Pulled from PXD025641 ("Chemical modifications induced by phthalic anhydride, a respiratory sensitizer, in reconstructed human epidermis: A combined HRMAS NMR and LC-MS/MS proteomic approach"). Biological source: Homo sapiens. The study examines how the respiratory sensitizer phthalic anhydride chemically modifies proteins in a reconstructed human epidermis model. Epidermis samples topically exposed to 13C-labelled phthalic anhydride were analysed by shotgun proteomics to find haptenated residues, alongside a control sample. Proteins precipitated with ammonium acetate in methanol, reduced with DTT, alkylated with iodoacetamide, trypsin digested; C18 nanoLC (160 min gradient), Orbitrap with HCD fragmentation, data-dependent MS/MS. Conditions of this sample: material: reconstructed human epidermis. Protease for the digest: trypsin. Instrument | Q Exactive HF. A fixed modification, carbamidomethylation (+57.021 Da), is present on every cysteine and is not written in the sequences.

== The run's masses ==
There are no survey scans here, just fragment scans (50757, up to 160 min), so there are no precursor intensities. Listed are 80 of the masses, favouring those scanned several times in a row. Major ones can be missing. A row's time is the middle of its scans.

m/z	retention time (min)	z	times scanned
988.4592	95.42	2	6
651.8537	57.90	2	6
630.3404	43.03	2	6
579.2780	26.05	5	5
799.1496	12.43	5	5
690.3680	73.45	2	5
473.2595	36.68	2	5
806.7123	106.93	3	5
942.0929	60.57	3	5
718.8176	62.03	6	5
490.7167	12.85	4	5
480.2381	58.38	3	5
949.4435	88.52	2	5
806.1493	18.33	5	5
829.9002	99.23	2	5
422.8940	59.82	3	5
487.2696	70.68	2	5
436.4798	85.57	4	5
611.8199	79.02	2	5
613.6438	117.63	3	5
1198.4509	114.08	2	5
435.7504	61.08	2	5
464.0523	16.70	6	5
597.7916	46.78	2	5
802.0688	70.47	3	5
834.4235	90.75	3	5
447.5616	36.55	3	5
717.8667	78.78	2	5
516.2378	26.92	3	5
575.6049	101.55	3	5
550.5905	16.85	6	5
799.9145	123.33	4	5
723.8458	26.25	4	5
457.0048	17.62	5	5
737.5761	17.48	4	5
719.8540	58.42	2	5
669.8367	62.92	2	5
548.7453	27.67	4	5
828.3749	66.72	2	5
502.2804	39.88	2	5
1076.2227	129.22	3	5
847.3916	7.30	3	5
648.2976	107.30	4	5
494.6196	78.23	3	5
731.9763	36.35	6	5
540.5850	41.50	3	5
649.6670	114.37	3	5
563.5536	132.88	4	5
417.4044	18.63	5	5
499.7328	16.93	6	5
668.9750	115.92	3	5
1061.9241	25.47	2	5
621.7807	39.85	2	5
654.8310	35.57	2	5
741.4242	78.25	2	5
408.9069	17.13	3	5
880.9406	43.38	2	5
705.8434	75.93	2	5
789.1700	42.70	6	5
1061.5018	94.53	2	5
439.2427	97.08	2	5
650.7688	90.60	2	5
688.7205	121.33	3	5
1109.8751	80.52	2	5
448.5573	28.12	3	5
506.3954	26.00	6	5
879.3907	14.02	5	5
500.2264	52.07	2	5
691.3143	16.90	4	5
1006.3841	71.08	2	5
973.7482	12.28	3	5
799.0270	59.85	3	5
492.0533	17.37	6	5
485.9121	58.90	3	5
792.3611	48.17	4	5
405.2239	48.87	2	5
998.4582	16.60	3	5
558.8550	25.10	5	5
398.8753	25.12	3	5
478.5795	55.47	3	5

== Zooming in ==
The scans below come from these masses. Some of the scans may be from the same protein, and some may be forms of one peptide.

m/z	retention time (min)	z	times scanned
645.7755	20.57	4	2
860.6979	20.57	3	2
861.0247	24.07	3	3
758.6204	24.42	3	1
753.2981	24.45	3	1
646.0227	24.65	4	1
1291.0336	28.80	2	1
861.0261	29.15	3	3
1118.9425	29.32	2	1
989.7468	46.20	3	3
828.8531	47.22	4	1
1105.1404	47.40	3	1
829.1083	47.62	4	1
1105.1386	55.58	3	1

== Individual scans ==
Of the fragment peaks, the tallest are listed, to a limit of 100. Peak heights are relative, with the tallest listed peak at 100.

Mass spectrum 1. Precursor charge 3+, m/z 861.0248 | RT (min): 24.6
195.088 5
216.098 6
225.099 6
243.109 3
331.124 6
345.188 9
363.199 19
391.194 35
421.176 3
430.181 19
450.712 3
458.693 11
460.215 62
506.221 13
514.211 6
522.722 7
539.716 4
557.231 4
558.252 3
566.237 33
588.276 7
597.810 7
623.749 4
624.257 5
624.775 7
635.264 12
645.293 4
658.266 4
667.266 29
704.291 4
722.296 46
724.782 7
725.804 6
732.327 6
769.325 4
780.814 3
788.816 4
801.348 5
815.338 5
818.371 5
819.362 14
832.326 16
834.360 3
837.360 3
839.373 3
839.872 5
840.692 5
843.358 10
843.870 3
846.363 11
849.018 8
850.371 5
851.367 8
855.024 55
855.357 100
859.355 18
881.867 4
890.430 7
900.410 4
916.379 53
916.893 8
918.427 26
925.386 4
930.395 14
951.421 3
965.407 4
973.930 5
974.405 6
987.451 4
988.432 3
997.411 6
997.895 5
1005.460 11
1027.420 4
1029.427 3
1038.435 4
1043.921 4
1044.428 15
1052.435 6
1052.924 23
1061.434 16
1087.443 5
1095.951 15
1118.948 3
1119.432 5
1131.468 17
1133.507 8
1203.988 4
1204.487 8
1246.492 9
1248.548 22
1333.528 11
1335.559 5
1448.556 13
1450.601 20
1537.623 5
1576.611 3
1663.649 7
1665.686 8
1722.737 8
Matched peaks:
mz,ion
391.194,y_3
506.221,y_4
635.264,y_5
722.296,y_6
859.355,y_7
430.181,y_7++
916.379,y_8
458.693,y_8++
1044.428,y_9
522.722,y_9++
1131.468,y_10
566.237,y_10++
1246.492,y_11
623.749,y_11++
1333.528,y_12
667.266,y_12++
1448.556,y_13
724.782,y_13++
1576.611,y_14
788.816,y_14++
1663.649,y_15
832.326,y_15++
881.867,y_16++
925.386,y_17++
997.411,y_19++
1061.434,y_20++
1118.948,y_21++
345.188,b_3
460.215,b_4
588.276,b_5
645.293,b_6
732.327,b_7
819.362,b_8
918.427,b_9
1005.460,b_10
1133.507,b_11
1248.548,b_12
624.775,b_12++
1450.601,b_14
725.804,b_14++
1537.623,b_15
769.325,b_15++
1665.686,b_16
1722.737,b_17
930.395,b_18++
1038.435,b_20++
1095.951,b_21++
1203.988,b_23++
704.291,y_6-H2O
421.176,y_7-H2O++
1027.420,y_9-NH3
514.211,y_9-NH3++
557.231,y_10-H2O++
658.266,y_12-H2O++
1052.435,y_20-H2O++
1052.924,y_20-NH3++
801.348,b_8-H2O
900.410,b_9-H2O
450.712,b_9-H2O++
987.451,b_10-H2O
988.432,b_10-NH3
558.252,b_11-H2O++
965.407,b_19-NH3++
1029.427,b_20-H2O++
1087.443,b_21-NH3++
890.430,a_9
855.024,precursor-H2O+++
855.357,precursor-NH3+++
195.088,internal GH
216.098,internal SQ
225.099,internal HS
331.124,internal SQD
1204.487,b_23++ 13C
First choice: TSRN[Deamidated]QGSSVSQDSDSQGHSEDSER
Reliability: 99%

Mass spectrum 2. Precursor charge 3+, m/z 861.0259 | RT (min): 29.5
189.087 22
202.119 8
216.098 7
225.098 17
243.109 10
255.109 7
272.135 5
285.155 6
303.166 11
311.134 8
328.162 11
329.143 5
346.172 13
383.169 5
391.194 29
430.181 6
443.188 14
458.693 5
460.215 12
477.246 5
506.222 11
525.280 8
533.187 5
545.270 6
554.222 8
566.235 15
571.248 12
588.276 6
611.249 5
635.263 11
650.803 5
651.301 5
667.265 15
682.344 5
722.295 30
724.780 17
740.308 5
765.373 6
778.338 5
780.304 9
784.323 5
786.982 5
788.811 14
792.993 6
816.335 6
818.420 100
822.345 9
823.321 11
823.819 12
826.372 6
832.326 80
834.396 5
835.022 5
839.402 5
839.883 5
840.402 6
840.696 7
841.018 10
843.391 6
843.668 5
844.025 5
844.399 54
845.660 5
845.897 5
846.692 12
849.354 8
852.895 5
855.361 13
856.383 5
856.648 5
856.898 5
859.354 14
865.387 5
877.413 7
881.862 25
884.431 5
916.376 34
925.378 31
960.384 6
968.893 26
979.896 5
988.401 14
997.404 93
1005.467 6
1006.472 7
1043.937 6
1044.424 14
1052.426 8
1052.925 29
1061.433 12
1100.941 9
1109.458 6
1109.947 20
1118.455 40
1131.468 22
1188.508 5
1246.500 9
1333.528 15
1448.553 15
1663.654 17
Same precursor as scan 1, but 5 min later. A modification may sit on another residue here, which would move the fragments between the two sites. The peaks in common include scan 1's y_13++, y_14++, y_15, y_15++, y_16++, y_17++, y_19++ and y_20++.
Matched peaks:
mz,ion
391.194,y_3
506.222,y_4
635.263,y_5
722.295,y_6
859.354,y_7
430.181,y_7++
916.376,y_8
458.693,y_8++
1131.468,y_10
566.235,y_10++
1246.500,y_11
1333.528,y_12
667.265,y_12++
1448.553,y_13
724.780,y_13++
788.811,y_14++
1663.654,y_15
832.326,y_15++
881.862,y_16++
925.378,y_17++
968.893,y_18++
997.404,y_19++
1061.433,y_20++
1118.455,y_21++
189.087,b_2
346.172,b_3
460.215,b_4
588.276,b_5
1005.467,b_10
780.304,y_14-NH3++
823.321,y_15-H2O++
823.819,y_15-NH3++
960.384,y_18-NH3++
988.401,y_19-H2O++
1052.426,y_20-H2O++
1052.925,y_20-NH3++
1109.458,y_21-H2O++
1109.947,y_21-NH3++
328.162,b_3-H2O
329.143,b_3-NH3
443.188,b_4-NH3
571.248,b_5-NH3
216.098,internal SQ
225.098,internal HS
243.109,internal NQ
272.135,internal R[Deamidated]N
1006.472,b_10 13C
First choice: TSR[Deamidated]NQGSSVSQDSDSQGHSEDSER
Reliability: 90%

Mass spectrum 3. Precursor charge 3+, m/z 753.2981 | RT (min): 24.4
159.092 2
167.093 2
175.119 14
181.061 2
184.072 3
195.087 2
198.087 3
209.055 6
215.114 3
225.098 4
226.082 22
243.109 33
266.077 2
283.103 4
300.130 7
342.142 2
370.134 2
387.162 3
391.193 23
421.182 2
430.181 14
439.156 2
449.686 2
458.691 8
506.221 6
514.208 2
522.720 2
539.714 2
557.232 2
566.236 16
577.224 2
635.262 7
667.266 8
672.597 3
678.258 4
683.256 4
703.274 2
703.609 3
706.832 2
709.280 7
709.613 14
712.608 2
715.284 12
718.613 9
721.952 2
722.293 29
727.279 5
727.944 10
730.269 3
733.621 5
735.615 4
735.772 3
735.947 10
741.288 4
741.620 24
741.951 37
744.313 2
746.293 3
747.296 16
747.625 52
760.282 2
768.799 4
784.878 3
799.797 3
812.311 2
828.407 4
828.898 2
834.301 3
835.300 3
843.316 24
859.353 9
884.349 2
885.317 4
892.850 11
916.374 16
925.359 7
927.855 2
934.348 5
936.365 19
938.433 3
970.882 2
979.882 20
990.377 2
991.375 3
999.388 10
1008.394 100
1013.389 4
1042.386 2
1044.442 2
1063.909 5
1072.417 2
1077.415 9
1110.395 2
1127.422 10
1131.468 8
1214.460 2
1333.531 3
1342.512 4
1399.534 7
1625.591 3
Compared with scan 1, the neutral mass is about 323.18 Da lighter. Recurring here: scan 1's y_8, y_8++, y_9, y_9++, y_10, y_10++, y_12 and y_12++. Moved by the same mass: that scan's b_12 to 925.359 (b_9 here), b_14 to 1127.422 (b_11 here), b_15 to 1214.460 (b_12 here), b_16 to 1342.512 (b_13 here), b_17 to 1399.534 (b_14 here).
Matched peaks:
mz,ion
175.119,y_1
391.193,y_3
506.221,y_4
635.262,y_5
722.293,y_6
859.353,y_7
430.181,y_7++
916.374,y_8
458.691,y_8++
1044.442,y_9
522.720,y_9++
1131.468,y_10
566.236,y_10++
1333.531,y_12
667.266,y_12++
735.772,y_13++
799.797,y_14++
843.316,y_15++
892.850,y_16++
936.365,y_17++
979.882,y_18++
1008.394,y_19++
672.597,y_19+++
1072.417,y_20++
715.284,y_20+++
243.109,b_2
300.130,b_3
387.162,b_4
925.359,b_9
1127.422,b_11
1214.460,b_12
1342.512,b_13
1399.534,b_14
768.799,b_15++
812.311,b_16++
934.348,b_18++
1042.386,b_20++
449.686,y_8-H2O++
514.208,y_9-NH3++
557.232,y_10-H2O++
927.855,y_17-NH3++
970.882,y_18-H2O++
999.388,y_19-H2O++
1063.909,y_20-NH3++
225.098,b_2-H2O
226.082,b_2-NH3
283.103,b_3-NH3
370.134,b_4-NH3
1110.395,b_11-NH3
760.282,b_15-NH3++
215.114,a_2
747.296,precursor-H2O+++
747.625,precursor-NH3+++
167.093,internal GH-CO
195.087,internal GH
266.077,internal QD[Cation:Na]
First choice: NQGSSVSQDSDSQGHSEDSER, carrying a sodium ion in place of a proton (+21.982 Da) at an undetermined site
Reliability: 90%

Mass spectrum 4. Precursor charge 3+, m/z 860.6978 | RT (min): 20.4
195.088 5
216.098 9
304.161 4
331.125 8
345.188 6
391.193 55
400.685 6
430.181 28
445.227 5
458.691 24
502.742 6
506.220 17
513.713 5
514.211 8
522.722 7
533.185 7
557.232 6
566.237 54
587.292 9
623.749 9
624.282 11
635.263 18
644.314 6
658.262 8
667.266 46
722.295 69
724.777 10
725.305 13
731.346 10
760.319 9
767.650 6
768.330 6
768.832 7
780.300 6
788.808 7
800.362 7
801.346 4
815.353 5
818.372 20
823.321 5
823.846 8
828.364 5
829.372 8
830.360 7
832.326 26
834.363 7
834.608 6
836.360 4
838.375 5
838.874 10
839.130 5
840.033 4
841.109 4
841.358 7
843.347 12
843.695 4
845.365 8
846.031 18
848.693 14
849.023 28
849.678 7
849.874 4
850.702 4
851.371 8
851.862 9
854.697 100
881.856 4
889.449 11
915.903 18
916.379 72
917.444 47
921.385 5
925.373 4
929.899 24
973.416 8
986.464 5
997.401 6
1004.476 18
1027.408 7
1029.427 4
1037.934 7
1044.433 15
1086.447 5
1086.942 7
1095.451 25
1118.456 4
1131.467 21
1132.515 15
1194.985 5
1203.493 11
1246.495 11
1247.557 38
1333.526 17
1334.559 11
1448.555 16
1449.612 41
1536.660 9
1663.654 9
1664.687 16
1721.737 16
Against scan 1, this peptide measures about 0.98 Da lighter. The peaks in common include scan 1's y_13, y_13++, y_14++, y_15, y_15++, y_16++, y_17++ and y_19++. Moved by the same mass: that scan's b_5 to 587.292, b_6 to 644.314, b_7 to 731.346, b_8 to 818.372, b_9 to 917.444.
Matched peaks:
mz,ion
304.161,y_2
391.193,y_3
506.220,y_4
635.263,y_5
722.295,y_6
430.181,y_7++
916.379,y_8
458.691,y_8++
1044.433,y_9
522.722,y_9++
1131.467,y_10
566.237,y_10++
1246.495,y_11
623.749,y_11++
1333.526,y_12
667.266,y_12++
1448.555,y_13
724.777,y_13++
788.808,y_14++
1663.654,y_15
832.326,y_15++
881.856,y_16++
925.373,y_17++
997.401,y_19++
1118.456,y_21++
345.188,b_3
587.292,b_5
644.314,b_6
731.346,b_7
818.372,b_8
917.444,b_9
1004.476,b_10
502.742,b_10++
1247.557,b_12
624.282,b_12++
1449.612,b_14
725.305,b_14++
1536.660,b_15
768.832,b_15++
1721.737,b_17
929.899,b_18++
973.416,b_19++
1037.934,b_20++
1095.451,b_21++
1203.493,b_23++
1027.408,y_9-NH3
513.713,y_9-H2O++
514.211,y_9-NH3++
557.232,y_10-H2O++
658.262,y_12-H2O++
780.300,y_14-NH3++
823.321,y_15-H2O++
800.362,b_8-H2O
801.346,b_8-NH3
400.685,b_8-H2O++
986.464,b_10-H2O
760.319,b_15-NH3++
823.846,b_16-H2O++
921.385,b_18-NH3++
1029.427,b_20-NH3++
1086.447,b_21-H2O++
1086.942,b_21-NH3++
1194.985,b_23-NH3++
889.449,a_9
854.697,precursor-H2O+++
195.088,internal GH
216.098,internal SQ
331.125,internal SQD
First choice: TSRNQGSSVSQDSDSQGHSEDSER
Reliability: 99%

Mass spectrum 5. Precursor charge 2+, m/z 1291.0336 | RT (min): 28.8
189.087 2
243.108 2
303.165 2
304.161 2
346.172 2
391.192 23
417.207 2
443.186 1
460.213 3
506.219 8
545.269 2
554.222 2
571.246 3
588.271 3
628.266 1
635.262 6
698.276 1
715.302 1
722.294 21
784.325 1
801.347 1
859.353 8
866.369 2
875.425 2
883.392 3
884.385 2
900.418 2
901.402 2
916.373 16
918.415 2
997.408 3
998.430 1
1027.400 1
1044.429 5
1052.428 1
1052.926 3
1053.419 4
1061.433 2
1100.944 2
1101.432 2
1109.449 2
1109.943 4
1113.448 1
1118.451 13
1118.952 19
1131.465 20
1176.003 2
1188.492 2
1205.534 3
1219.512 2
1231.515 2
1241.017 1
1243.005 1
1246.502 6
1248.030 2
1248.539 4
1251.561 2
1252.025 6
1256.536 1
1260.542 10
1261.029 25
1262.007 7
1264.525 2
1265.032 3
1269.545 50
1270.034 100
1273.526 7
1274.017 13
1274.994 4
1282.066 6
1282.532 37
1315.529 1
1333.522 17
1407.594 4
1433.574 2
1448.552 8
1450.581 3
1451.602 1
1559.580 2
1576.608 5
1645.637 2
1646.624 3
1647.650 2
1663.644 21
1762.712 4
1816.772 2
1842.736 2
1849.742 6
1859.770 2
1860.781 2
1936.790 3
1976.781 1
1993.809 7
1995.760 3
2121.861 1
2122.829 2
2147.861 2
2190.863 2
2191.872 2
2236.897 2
Same neutral mass as scan 1, at another charge, but 4 min later. A modification may sit on another residue here, which would move the fragments between the two sites. Recurring here: scan 1's y_10, y_11, y_12, y_13, y_14, y_15, y_19++ and y_20++.
Matched peaks:
mz,ion
304.161,y_2
391.192,y_3
506.219,y_4
635.262,y_5
722.294,y_6
859.353,y_7
916.373,y_8
1044.429,y_9
1131.465,y_10
1246.502,y_11
1333.522,y_12
1448.552,y_13
1576.608,y_14
1663.644,y_15
1762.712,y_16
1849.742,y_17
1936.790,y_18
1993.809,y_19
997.408,y_19++
2121.861,y_20
1061.433,y_20++
1118.451,y_21++
189.087,b_2
346.172,b_3
460.213,b_4
588.271,b_5
918.415,b_9
1248.539,b_12
1859.770,b_18
2190.863,b_21
1027.400,y_9-NH3
1113.448,y_10-H2O
1315.529,y_12-H2O
1559.580,y_14-NH3
1645.637,y_15-H2O
1646.624,y_15-NH3
1976.781,y_19-NH3
1052.428,y_20-H2O++
1052.926,y_20-NH3++
1109.449,y_21-H2O++
1109.943,y_21-NH3++
1188.492,y_22-NH3++
443.186,b_4-NH3
571.246,b_5-NH3
628.266,b_6-NH3
715.302,b_7-NH3
801.347,b_8-H2O
900.418,b_9-H2O
901.402,b_9-NH3
1231.515,b_12-NH3
1433.574,b_14-NH3
1842.736,b_18-NH3
1282.532,precursor-NH3++
243.108,internal NQ
1053.419,y_20-NH3++ 13C
1118.952,y_21++ 13C
1860.781,b_18 13C
2191.872,b_21 13C
First choice: TSR[Deamidated]NQGSSVSQDSDSQGHSEDSER
Reliability: 90%

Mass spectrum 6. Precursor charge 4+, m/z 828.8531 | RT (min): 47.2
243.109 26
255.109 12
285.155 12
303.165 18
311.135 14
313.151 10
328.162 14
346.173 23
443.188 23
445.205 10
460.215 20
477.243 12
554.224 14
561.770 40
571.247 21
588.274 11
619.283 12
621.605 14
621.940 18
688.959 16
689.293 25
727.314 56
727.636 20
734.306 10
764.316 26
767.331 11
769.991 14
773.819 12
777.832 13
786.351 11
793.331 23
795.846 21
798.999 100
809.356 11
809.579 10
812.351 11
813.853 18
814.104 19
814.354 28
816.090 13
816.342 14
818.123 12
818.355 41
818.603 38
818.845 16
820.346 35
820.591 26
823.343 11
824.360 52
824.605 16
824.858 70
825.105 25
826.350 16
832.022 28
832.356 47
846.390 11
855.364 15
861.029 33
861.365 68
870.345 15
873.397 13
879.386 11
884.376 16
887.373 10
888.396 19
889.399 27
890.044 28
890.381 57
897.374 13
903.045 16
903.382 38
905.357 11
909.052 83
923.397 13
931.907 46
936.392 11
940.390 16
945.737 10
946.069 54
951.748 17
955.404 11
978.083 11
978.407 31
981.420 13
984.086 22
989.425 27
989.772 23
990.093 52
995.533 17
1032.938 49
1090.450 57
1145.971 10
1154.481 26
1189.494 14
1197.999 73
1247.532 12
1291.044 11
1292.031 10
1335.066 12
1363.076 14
Compared with scan 2, this peptide measures about 731.33 Da heavier. The peaks in common include that scan's b_3, b_4 and b_5. Moved by the same mass, divided by the ion's charge: scan 2's y_7++ to 795.846 (y_14++ here), y_8++ to 824.360 (y_15++ here), y_10++ to 931.907 (y_17++ here), y_12++ to 1032.938 (y_19++ here), y_13++ to 1090.450 (y_20++ here).
Matched peaks:
mz,ion
477.243,y_5
561.770,y_10++
619.283,y_11++
727.314,y_13++
795.846,y_14++
824.360,y_15++
888.396,y_16++
931.907,y_17++
621.605,y_17+++
989.425,y_18++
1032.938,y_19++
688.959,y_19+++
1090.450,y_20++
1154.481,y_21++
769.991,y_21+++
1197.999,y_22++
798.999,y_22+++
1247.532,y_23++
832.022,y_23+++
1291.044,y_24++
861.029,y_24+++
890.044,y_25+++
1363.076,y_26++
909.052,y_26+++
951.748,y_27+++
346.173,b_3
460.215,b_4
588.274,b_5
946.069,b_26+++
879.386,y_16-H2O++
923.397,y_17-NH3++
1145.971,y_21-NH3++
1189.494,y_22-NH3++
328.162,b_3-H2O
443.188,b_4-NH3
571.247,b_5-NH3
824.605,precursor-NH3++++
243.109,internal NQ
621.940,y_17+++ 13C
689.293,y_19+++ 13C
824.858,y_15++ 13C
832.356,y_23+++ 13C
861.365,y_24+++ 13C
890.381,y_25+++ 13C
First choice: TSR[Deamidated]NQGSSVSQDSDSQGHSEDSERWSGSASR
Reliability: 90%

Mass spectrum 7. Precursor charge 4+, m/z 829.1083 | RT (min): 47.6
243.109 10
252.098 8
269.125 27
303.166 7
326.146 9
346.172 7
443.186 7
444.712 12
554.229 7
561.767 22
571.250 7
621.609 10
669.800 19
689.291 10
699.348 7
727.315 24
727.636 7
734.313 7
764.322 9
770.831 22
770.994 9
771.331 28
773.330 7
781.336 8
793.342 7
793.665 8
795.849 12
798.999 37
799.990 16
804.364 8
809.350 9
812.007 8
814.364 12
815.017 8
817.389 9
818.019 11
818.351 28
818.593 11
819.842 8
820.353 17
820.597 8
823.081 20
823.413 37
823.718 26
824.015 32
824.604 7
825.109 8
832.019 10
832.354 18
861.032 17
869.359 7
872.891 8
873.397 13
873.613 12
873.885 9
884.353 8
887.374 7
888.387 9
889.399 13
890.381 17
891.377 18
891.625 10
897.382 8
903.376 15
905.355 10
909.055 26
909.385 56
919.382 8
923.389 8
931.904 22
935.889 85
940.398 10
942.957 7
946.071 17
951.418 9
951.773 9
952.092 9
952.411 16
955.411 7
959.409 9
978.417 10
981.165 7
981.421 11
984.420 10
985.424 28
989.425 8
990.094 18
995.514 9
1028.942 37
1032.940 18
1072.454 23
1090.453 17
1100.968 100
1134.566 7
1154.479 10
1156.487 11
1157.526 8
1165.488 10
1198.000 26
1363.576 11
Matched peaks:
mz,ion
561.767,y_10++
727.315,y_13++
795.849,y_14++
888.387,y_16++
931.904,y_17++
621.609,y_17+++
989.425,y_18++
1032.940,y_19++
1090.453,y_20++
1154.479,y_21++
1198.000,y_22++
798.999,y_22+++
832.019,y_23+++
861.032,y_24+++
909.055,y_26+++
990.094,y_28+++
946.071,b_26+++
923.389,y_17-NH3++
443.186,b_4-NH3
571.250,b_5-NH3
824.604,precursor-NH3++++
832.354,y_23+++ 13C
909.385,y_26+++ 13C
First choice: TSRN[Deamidated]QGSSVSQDSDSQGHSEDSERWSGSASR with an M+1 precursor
Reliability: 50%
Lower-ranked matches: TSRNQGSSVSQDSDSQGHSEDSERWSGSASR with an M+2 precursor (30%); TSRNQ[Deamidated]GSSVSQDSDSQGHSEDSERWSGSASR with an M+1 precursor (10%)
The extra dalton could be deamidation or an isotope peak.

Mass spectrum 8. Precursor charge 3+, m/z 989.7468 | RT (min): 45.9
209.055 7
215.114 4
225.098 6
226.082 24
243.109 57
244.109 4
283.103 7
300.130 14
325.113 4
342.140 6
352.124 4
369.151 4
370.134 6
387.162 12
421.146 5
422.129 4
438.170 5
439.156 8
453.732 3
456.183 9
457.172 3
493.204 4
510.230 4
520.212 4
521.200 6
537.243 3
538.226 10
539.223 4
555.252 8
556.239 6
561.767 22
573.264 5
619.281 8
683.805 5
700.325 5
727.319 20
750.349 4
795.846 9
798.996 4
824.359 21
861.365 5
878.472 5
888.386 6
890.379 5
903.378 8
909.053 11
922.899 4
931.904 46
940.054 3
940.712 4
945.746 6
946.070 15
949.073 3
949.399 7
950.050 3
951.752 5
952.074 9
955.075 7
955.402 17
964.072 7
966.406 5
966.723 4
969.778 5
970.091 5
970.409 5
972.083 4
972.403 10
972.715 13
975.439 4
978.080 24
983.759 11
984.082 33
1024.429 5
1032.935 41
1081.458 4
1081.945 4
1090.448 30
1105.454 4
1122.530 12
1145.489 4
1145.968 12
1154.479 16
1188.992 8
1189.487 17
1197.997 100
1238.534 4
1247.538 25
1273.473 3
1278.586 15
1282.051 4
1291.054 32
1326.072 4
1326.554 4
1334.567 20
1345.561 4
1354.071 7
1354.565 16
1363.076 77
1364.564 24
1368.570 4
Against scan 6, the neutral mass is about 345.16 Da lighter. Recurring here: scan 6's y_19++, y_20++, y_21++, y_22++, y_23++, y_24++, y_26++ and y_26+++. Moved by the same mass: scan 6's b_5 to 243.109 (b_2 here).
Matched peaks:
mz,ion
750.349,y_7
453.732,y_8++
1122.530,y_10
561.767,y_10++
619.281,y_11++
683.805,y_12++
727.319,y_13++
795.846,y_14++
824.359,y_15++
888.386,y_16++
931.904,y_17++
1032.935,y_19++
1090.448,y_20++
1154.479,y_21++
1197.997,y_22++
1247.538,y_23++
1291.054,y_24++
1334.567,y_25++
1363.076,y_26++
909.053,y_26+++
243.109,b_2
300.130,b_3
387.162,b_4
573.264,b_6
903.378,b_9
922.899,y_17-H2O++
1024.429,y_19-NH3++
1081.945,y_20-NH3++
1145.968,y_21-NH3++
1188.992,y_22-H2O++
1189.487,y_22-NH3++
1238.534,y_23-H2O++
1282.051,y_24-H2O++
1354.071,y_26-H2O++
1354.565,y_26-NH3++
225.098,b_2-H2O
226.082,b_2-NH3
283.103,b_3-NH3
369.151,b_4-H2O
370.134,b_4-NH3
456.183,b_5-H2O
457.172,b_5-NH3
555.252,b_6-H2O
556.239,b_6-NH3
972.403,b_10-H2O
215.114,a_2
984.082,precursor-NH3+++
First choice: NQGSSVSQDSDSQGHSEDSERWSGSASR
Reliability: 99%

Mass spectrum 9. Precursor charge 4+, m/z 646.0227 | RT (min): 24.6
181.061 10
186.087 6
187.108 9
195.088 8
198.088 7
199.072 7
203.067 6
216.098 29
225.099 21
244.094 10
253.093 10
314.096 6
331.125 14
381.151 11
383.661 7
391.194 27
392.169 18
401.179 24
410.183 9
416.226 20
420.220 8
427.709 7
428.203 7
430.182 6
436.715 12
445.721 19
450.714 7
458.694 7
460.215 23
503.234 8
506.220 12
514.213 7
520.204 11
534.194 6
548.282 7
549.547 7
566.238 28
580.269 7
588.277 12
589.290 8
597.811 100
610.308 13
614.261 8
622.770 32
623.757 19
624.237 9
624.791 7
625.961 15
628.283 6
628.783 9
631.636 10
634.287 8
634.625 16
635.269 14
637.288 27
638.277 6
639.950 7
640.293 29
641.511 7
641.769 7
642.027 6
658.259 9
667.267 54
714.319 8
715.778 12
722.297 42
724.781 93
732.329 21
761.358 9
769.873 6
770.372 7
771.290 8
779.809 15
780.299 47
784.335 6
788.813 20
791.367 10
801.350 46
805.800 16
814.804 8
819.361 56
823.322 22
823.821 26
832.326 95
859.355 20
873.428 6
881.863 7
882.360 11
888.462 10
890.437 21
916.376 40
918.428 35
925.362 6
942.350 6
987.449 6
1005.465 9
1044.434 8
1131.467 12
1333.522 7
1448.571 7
Same neutral mass as scan 2, in a different charge state, but 5 min earlier. A modification may sit on another residue here, which would move the fragments between the two sites. Recurring here: scan 2's y_10, y_10++, y_12, y_12++, y_13++, y_14++, y_15++ and y_16++.
Matched peaks:
mz,ion
391.194,y_3
506.220,y_4
635.269,y_5
722.297,y_6
859.355,y_7
430.182,y_7++
916.376,y_8
458.694,y_8++
1044.434,y_9
1131.467,y_10
566.238,y_10++
623.757,y_11++
1333.522,y_12
667.267,y_12++
724.781,y_13++
788.813,y_14++
832.326,y_15++
881.863,y_16++
460.215,b_4
588.277,b_5
732.329,b_7
819.361,b_8
410.183,b_8++
918.428,b_9
1005.465,b_10
503.234,b_10++
514.213,y_9-NH3++
658.259,y_12-H2O++
715.778,y_13-H2O++
779.809,y_14-H2O++
780.299,y_14-NH3++
823.322,y_15-H2O++
823.821,y_15-NH3++
714.319,b_7-H2O
801.350,b_8-H2O
401.179,b_8-H2O++
450.714,b_9-H2O++
987.449,b_10-H2O
791.367,a_8
890.437,a_9
641.769,precursor-NH3++++
186.087,internal QG
187.108,internal SV
195.088,internal GH
198.088,internal SQ-H2O
203.067,internal DS
216.098,internal SQ
225.099,internal HS
244.094,internal N[Deamidated]Q
331.125,internal SQD
882.360,y_16++ 13C
First choice: TSRN[Deamidated]QGSSVSQDSDSQGHSEDSER
Reliability: 95%

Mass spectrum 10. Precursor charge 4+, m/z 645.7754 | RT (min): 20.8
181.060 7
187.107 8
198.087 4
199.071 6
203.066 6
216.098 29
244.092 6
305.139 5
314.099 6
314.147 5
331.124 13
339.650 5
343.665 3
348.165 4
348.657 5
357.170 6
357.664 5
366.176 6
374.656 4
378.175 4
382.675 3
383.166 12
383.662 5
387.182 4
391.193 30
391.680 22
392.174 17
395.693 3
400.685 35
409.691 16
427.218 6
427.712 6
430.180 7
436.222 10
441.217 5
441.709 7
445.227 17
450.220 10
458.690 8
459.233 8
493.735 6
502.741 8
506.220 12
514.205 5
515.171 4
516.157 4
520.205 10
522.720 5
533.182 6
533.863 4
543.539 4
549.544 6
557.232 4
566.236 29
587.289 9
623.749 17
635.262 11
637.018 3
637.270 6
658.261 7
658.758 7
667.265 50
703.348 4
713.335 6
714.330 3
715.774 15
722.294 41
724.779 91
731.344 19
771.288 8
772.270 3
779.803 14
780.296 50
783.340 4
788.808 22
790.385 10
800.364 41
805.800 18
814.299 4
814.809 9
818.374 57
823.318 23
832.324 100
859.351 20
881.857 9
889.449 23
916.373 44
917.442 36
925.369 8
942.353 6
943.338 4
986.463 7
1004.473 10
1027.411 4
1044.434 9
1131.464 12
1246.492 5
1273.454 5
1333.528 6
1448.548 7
Same neutral mass as scan 4, at another charge and at about the same time. Recurring here: that scan's y_12, y_12++, y_13, y_13++, y_14++, y_15++, y_16++ and y_17++.
Matched peaks:
mz,ion
391.193,y_3
506.220,y_4
635.262,y_5
722.294,y_6
859.351,y_7
430.180,y_7++
916.373,y_8
458.690,y_8++
1044.434,y_9
522.720,y_9++
1131.464,y_10
566.236,y_10++
1246.492,y_11
623.749,y_11++
1333.528,y_12
667.265,y_12++
1448.548,y_13
724.779,y_13++
788.808,y_14++
832.324,y_15++
881.857,y_16++
925.369,y_17++
459.233,b_4
587.289,b_5
731.344,b_7
366.176,b_7++
818.374,b_8
409.691,b_8++
917.442,b_9
1004.473,b_10
502.741,b_10++
1027.411,y_9-NH3
514.205,y_9-NH3++
557.232,y_10-H2O++
658.261,y_12-H2O++
658.758,y_12-NH3++
715.774,y_13-H2O++
779.803,y_14-H2O++
780.296,y_14-NH3++
823.318,y_15-H2O++
441.217,b_4-H2O
314.147,b_6-NH3++
713.335,b_7-H2O
357.170,b_7-H2O++
357.664,b_7-NH3++
800.364,b_8-H2O
400.685,b_8-H2O++
450.220,b_9-H2O++
986.463,b_10-H2O
493.735,b_10-H2O++
703.348,a_7
790.385,a_8
889.449,a_9
187.107,internal SV
198.087,internal SQ-H2O
203.066,internal DS
216.098,internal SQ
244.092,internal QD
331.124,internal SQD
First choice: TSRNQGSSVSQDSDSQGHSEDSER
Reliability: 99%

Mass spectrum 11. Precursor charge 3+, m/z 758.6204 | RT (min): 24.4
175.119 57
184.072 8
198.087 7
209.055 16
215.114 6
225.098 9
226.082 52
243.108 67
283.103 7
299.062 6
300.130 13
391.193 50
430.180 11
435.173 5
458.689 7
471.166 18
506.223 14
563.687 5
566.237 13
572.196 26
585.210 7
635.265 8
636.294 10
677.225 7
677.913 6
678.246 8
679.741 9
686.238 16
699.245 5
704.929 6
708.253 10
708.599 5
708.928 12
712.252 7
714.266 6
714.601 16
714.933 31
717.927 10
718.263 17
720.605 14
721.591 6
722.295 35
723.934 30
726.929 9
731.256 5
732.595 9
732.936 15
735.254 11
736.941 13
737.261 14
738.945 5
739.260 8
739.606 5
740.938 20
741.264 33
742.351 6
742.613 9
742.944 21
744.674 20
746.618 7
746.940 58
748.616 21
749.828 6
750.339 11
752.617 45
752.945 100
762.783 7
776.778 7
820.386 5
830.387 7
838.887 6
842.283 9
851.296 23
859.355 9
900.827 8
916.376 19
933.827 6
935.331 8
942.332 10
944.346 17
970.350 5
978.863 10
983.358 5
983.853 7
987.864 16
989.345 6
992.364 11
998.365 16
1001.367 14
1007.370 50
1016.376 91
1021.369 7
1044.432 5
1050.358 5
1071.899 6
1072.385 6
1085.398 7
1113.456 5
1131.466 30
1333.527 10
Compared with scan 3, the neutral mass is about 15.97 Da heavier. The peaks in common include that scan's y_7, y_7++, y_8, y_8++, y_9, y_10, y_10++ and y_12. Shifted by that mass, divided by the ion's charge: scan 3's b_15++ to 776.778, b_18++ to 942.332, y_15++ to 851.296, y_16++ to 900.827, y_17++ to 944.346.
Matched peaks:
mz,ion
175.119,y_1
391.193,y_3
506.223,y_4
635.265,y_5
722.295,y_6
859.355,y_7
430.180,y_7++
916.376,y_8
458.689,y_8++
1044.432,y_9
1131.466,y_10
566.237,y_10++
1333.527,y_12
851.296,y_15++
900.827,y_16++
944.346,y_17++
987.864,y_18++
1016.376,y_19++
720.605,y_20+++
243.108,b_2
300.130,b_3
776.778,b_15++
942.332,b_18++
1113.456,y_10-H2O
978.863,y_18-H2O++
1007.370,y_19-H2O++
1071.899,y_20-NH3++
225.098,b_2-H2O
226.082,b_2-NH3
283.103,b_3-NH3
933.827,b_18-NH3++
215.114,a_2
752.617,precursor-H2O+++
752.945,precursor-NH3+++
First choice: NQGSSVSQDSDSQGHSEDSER, carrying a calcium ion in place of two protons (+37.947 Da) at an undetermined site
Reliability: 90%

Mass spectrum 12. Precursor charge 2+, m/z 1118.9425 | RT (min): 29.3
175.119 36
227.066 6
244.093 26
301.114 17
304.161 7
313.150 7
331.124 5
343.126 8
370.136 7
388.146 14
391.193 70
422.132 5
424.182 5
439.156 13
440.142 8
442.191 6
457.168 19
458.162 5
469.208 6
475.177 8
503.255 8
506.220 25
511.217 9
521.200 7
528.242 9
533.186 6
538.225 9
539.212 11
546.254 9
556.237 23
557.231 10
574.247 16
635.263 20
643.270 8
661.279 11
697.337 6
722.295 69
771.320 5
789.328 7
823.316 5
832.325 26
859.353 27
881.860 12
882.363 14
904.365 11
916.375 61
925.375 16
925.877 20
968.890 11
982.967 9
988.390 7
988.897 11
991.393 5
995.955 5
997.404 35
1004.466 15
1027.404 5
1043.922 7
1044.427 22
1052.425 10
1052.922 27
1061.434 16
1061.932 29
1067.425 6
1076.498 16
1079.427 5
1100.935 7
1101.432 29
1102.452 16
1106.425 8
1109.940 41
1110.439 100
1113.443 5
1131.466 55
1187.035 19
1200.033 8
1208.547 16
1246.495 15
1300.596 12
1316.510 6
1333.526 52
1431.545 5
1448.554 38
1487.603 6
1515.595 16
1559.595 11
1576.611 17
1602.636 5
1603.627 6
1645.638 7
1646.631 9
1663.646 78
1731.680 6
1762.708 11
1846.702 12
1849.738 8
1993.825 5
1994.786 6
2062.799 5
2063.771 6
Compared with scan 1, this peptide measures about 344.18 Da lighter. Recurring here: scan 1's y_13, y_14, y_15, y_15++, y_16++, y_17++, y_19++ and y_20++. Moved by the same mass: scan 1's b_5 to 244.093 (b_2 here), b_6 to 301.114 (b_3 here), b_7 to 388.146 (b_4 here), b_8 to 475.177 (b_5 here), b_9 to 574.247 (b_6 here).
Matched peaks:
mz,ion
175.119,y_1
304.161,y_2
391.193,y_3
506.220,y_4
635.263,y_5
722.295,y_6
859.353,y_7
916.375,y_8
1044.427,y_9
1131.466,y_10
1246.495,y_11
1333.526,y_12
1448.554,y_13
1576.611,y_14
1663.646,y_15
832.325,y_15++
1762.708,y_16
881.860,y_16++
1849.738,y_17
925.375,y_17++
968.890,y_18++
997.404,y_19++
1061.434,y_20++
244.093,b_2
301.114,b_3
388.146,b_4
475.177,b_5
574.247,b_6
661.279,b_7
904.365,b_9
991.393,b_10
1106.425,b_11
1515.595,b_15
1602.636,b_16
1731.680,b_17
1846.702,b_18
1027.404,y_9-NH3
557.231,y_10-H2O++
1316.510,y_12-NH3
1559.595,y_14-NH3
1645.638,y_15-H2O
823.316,y_15-H2O++
988.390,y_19-H2O++
988.897,y_19-NH3++
1052.425,y_20-H2O++
1052.922,y_20-NH3++
227.066,b_2-NH3
370.136,b_4-H2O
457.168,b_5-H2O
556.237,b_6-H2O
643.270,b_7-H2O
771.320,b_8-H2O
546.254,a_6
1487.603,a_15
1109.940,precursor-H2O++
1110.439,precursor-NH3++
331.124,internal SQD
882.363,y_16++ 13C
925.877,y_17++ 13C
1061.932,y_20++ 13C
1603.627,b_16 13C
1646.631,y_15-H2O 13C
First choice: N[Deamidated]QGSSVSQDSDSQGHSEDSER
Reliability: 95%

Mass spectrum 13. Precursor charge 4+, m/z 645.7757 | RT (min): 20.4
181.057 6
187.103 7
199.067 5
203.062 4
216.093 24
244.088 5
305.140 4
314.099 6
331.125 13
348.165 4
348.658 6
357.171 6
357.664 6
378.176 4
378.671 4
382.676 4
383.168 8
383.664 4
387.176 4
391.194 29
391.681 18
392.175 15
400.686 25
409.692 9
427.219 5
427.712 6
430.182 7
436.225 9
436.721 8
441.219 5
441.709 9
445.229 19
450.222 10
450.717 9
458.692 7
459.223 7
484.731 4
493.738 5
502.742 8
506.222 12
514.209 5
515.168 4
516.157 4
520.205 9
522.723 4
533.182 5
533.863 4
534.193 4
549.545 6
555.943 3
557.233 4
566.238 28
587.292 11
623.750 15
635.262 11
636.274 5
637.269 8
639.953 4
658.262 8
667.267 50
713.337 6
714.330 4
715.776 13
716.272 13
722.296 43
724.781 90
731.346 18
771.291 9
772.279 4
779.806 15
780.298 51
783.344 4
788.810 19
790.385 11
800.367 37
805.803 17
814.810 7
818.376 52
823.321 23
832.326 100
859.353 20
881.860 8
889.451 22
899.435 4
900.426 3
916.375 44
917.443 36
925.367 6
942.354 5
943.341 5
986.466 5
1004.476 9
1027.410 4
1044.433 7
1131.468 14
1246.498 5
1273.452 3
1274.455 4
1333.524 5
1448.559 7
The same precursor as scan 10 and at about the same time. Recurring here: that scan's y_11++, y_12, y_12++, y_13, y_13++, y_14++, y_15++ and y_16++.
Matched peaks:
mz,ion
391.194,y_3
506.222,y_4
635.262,y_5
722.296,y_6
859.353,y_7
430.182,y_7++
916.375,y_8
458.692,y_8++
1044.433,y_9
522.723,y_9++
1131.468,y_10
566.238,y_10++
1246.498,y_11
623.750,y_11++
1333.524,y_12
667.267,y_12++
1448.559,y_13
724.781,y_13++
788.810,y_14++
832.326,y_15++
881.860,y_16++
587.292,b_5
731.346,b_7
818.376,b_8
409.692,b_8++
917.443,b_9
1004.476,b_10
502.742,b_10++
1027.410,y_9-NH3
514.209,y_9-NH3++
557.233,y_10-H2O++
658.262,y_12-H2O++
715.776,y_13-H2O++
716.272,y_13-NH3++
779.806,y_14-H2O++
780.298,y_14-NH3++
823.321,y_15-H2O++
441.219,b_4-H2O
713.337,b_7-H2O
357.171,b_7-H2O++
357.664,b_7-NH3++
800.367,b_8-H2O
400.686,b_8-H2O++
899.435,b_9-H2O
900.426,b_9-NH3
450.222,b_9-H2O++
450.717,b_9-NH3++
986.466,b_10-H2O
493.738,b_10-H2O++
790.385,a_8
889.451,a_9
331.125,internal SQD
First choice: TSRNQGSSVSQDSDSQGHSEDSER
Reliability: 99%

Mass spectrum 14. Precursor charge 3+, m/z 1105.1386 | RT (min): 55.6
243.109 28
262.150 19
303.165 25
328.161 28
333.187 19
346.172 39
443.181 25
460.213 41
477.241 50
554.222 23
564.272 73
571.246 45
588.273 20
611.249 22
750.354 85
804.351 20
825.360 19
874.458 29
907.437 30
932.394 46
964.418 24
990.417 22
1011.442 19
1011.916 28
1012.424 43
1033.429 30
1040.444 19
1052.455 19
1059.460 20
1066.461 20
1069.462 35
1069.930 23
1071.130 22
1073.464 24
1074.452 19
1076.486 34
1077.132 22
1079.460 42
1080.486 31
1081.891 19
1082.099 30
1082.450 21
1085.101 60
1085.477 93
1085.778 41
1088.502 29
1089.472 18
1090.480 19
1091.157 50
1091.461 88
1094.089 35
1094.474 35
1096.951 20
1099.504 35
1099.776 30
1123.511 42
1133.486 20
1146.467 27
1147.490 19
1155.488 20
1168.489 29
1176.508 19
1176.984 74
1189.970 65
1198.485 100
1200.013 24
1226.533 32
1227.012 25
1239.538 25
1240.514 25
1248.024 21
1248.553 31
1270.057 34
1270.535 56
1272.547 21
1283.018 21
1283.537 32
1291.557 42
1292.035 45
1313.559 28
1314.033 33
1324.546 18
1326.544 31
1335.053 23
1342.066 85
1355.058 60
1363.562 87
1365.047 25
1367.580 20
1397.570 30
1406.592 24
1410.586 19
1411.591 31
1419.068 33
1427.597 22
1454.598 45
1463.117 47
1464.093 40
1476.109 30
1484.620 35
Matched peaks:
mz,ion
262.150,y_2
333.187,y_3
477.241,y_5
564.272,y_6
750.354,y_7
932.394,y_17++
1033.429,y_19++
1198.485,y_22++
1248.024,y_23++
1291.557,y_24++
1335.053,y_25++
1363.562,y_26++
1427.597,y_27++
1484.620,y_28++
1071.130,y_30+++
460.213,y_5-NH3
1146.467,y_21-NH3++
1189.970,y_22-NH3++
1283.018,y_24-NH3++
1326.544,y_25-NH3++
1355.058,y_26-NH3++
1419.068,y_27-NH3++
1476.109,y_28-NH3++
328.161,b_3-NH3
First choice: TSRNQGSSVSQDSDSQ[Deamidated]GHSEDSERWSGSASR with an M+1 precursor
Reliability: 45%
Lower-ranked matches: TSRN[Deamidated]QGSSVSQDSDSQGHSEDSERWSGSASR with an M+1 precursor (35%); other (20%)

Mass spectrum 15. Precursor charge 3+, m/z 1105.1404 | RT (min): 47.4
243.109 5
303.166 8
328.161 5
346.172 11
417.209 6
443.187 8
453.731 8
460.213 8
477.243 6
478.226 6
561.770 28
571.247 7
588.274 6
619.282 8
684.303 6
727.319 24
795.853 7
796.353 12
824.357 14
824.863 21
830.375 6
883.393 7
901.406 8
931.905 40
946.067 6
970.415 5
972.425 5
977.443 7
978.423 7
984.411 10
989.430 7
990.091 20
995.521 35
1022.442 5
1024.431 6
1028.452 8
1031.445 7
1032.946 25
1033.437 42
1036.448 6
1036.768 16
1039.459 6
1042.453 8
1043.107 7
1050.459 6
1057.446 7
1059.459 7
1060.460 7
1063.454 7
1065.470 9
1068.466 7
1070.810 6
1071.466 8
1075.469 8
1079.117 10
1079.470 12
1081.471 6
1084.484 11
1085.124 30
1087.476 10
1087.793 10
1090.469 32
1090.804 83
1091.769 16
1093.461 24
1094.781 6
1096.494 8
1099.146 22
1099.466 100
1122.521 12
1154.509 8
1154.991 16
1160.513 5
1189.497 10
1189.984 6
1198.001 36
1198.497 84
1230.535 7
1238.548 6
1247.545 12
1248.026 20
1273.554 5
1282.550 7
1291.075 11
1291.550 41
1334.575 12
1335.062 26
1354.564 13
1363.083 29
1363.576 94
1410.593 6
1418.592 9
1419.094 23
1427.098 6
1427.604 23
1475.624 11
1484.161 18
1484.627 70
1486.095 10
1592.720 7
Matched peaks:
mz,ion
477.243,y_5
453.731,y_8++
1122.521,y_10
561.770,y_10++
619.282,y_11++
727.319,y_13++
795.853,y_14++
824.357,y_15++
931.905,y_17++
989.430,y_18++
1032.946,y_19++
1090.469,y_20++
1198.001,y_22++
1247.545,y_23++
1334.575,y_25++
1363.083,y_26++
1427.098,y_27++
1484.627,y_28++
460.213,b_4
588.274,b_5
1418.592,b_26++
1024.431,y_19-NH3++
1189.497,y_22-NH3++
1282.550,y_24-NH3++
1354.564,y_26-NH3++
1475.624,y_28-H2O++
328.161,b_3-NH3
443.187,b_4-NH3
571.247,b_5-NH3
901.406,b_9-NH3
1230.535,b_12-H2O
1099.146,precursor-NH3+++
796.353,y_14++ 13C
824.863,y_15++ 13C
1198.497,y_22++ 13C
1363.576,y_26++ 13C
1419.094,b_26++ 13C
1427.604,y_27++ 13C
First choice: TSRN[Deamidated]QGSSVSQDSDSQGHSEDSERWSGSASR with an M+1 precursor
Reliability: 85%
Lower-ranked matches: other (15%)

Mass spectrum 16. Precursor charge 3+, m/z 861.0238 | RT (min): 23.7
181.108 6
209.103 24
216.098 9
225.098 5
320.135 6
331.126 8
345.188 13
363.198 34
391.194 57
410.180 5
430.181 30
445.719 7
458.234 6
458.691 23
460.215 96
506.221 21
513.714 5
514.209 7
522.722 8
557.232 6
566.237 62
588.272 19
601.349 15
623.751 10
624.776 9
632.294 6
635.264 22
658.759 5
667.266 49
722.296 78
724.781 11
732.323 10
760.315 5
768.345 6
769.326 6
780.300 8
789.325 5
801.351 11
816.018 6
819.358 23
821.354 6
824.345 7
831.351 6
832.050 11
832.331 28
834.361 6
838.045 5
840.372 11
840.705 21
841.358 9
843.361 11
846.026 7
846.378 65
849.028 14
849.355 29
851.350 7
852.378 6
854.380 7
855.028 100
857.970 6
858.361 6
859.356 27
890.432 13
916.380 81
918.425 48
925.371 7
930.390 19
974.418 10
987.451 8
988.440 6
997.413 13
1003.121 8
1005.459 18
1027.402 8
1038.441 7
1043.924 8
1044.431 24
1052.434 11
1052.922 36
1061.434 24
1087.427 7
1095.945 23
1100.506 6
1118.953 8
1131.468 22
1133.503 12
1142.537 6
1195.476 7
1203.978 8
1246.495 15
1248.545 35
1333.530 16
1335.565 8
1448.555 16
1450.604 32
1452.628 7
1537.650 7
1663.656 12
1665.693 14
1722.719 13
The same precursor as scan 1. The peaks in common include that scan's y_12++, y_13, y_13++, y_15, y_15++, y_17++, y_20++ and y_21++.
Matched peaks:
mz,ion
391.194,y_3
506.221,y_4
635.264,y_5
722.296,y_6
859.356,y_7
430.181,y_7++
916.380,y_8
458.691,y_8++
1044.431,y_9
522.722,y_9++
1131.468,y_10
566.237,y_10++
1246.495,y_11
623.751,y_11++
1333.530,y_12
667.266,y_12++
1448.555,y_13
724.781,y_13++
1663.656,y_15
832.331,y_15++
925.371,y_17++
1061.434,y_20++
1118.953,y_21++
345.188,b_3
460.215,b_4
588.272,b_5
732.323,b_7
819.358,b_8
410.180,b_8++
918.425,b_9
1005.459,b_10
1248.545,b_12
624.776,b_12++
1335.565,b_13
1450.604,b_14
1537.650,b_15
769.326,b_15++
1665.693,b_16
1722.719,b_17
930.390,b_18++
1095.945,b_21++
1203.978,b_23++
1027.402,y_9-NH3
513.714,y_9-H2O++
514.209,y_9-NH3++
557.232,y_10-H2O++
658.759,y_12-NH3++
780.300,y_14-NH3++
1052.434,y_20-H2O++
1052.922,y_20-NH3++
801.351,b_8-H2O
987.451,b_10-H2O
988.440,b_10-NH3
760.315,b_15-H2O++
824.345,b_16-H2O++
1087.427,b_21-NH3++
1195.476,b_23-NH3++
890.432,a_9
855.028,precursor-H2O+++
216.098,internal SQ
225.098,internal HS
331.126,internal SQD
First choice: TSRN[Deamidated]QGSSVSQDSDSQGHSEDSER
Reliability: 98%

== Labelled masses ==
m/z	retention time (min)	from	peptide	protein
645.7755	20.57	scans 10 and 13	TSRNQGSSVSQDSDSQGHSEDSER	FLG
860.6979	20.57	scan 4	TSRNQGSSVSQDSDSQGHSEDSER	FLG
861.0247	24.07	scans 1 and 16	TSRN[Deamidated]QGSSVSQDSDSQGHSEDSER	FLG
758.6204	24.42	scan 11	NQGSSVSQDSDSQGHSEDSER with a calcium ion in place of two protons (+37.947 Da); the site is not settled	FLG
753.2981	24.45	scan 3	NQGSSVSQDSDSQGHSEDSER and a sodium ion in place of a proton (+21.982 Da), position not fixed by the fragments	FLG
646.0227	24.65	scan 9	TSRN[Deamidated]QGSSVSQDSDSQGHSEDSER	FLG
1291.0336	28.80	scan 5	TSR[Deamidated]NQGSSVSQDSDSQGHSEDSER	FLG
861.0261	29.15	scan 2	TSR[Deamidated]NQGSSVSQDSDSQGHSEDSER	FLG
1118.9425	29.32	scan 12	N[Deamidated]QGSSVSQDSDSQGHSEDSER	FLG
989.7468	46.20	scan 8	NQGSSVSQDSDSQGHSEDSERWSGSASR	FLG
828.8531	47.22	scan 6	TSR[Deamidated]NQGSSVSQDSDSQGHSEDSERWSGSASR	FLG
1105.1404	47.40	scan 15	TSRN[Deamidated]QGSSVSQDSDSQGHSEDSERWSGSASR with an M+1 precursor	FLG
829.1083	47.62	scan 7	TSRN[Deamidated]QGSSVSQDSDSQGHSEDSERWSGSASR with an M+1 precursor (uncertain)	FLG
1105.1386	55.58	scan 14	TSRNQGSSVSQDSDSQ[Deamidated]GHSEDSERWSGSASR with an M+1 precursor (only a guess)	FLG, if the peptide is right

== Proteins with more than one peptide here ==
- Scans 1, 2, 3, 4, 5, 6, 7, 8, 9, 10, 11, 12, 13, 15 and 16: 4 peptides of Filaggrin (FLG, P20930). These scans cover residues 613-643 of its 4061 residues. Scan 14 may belong here too.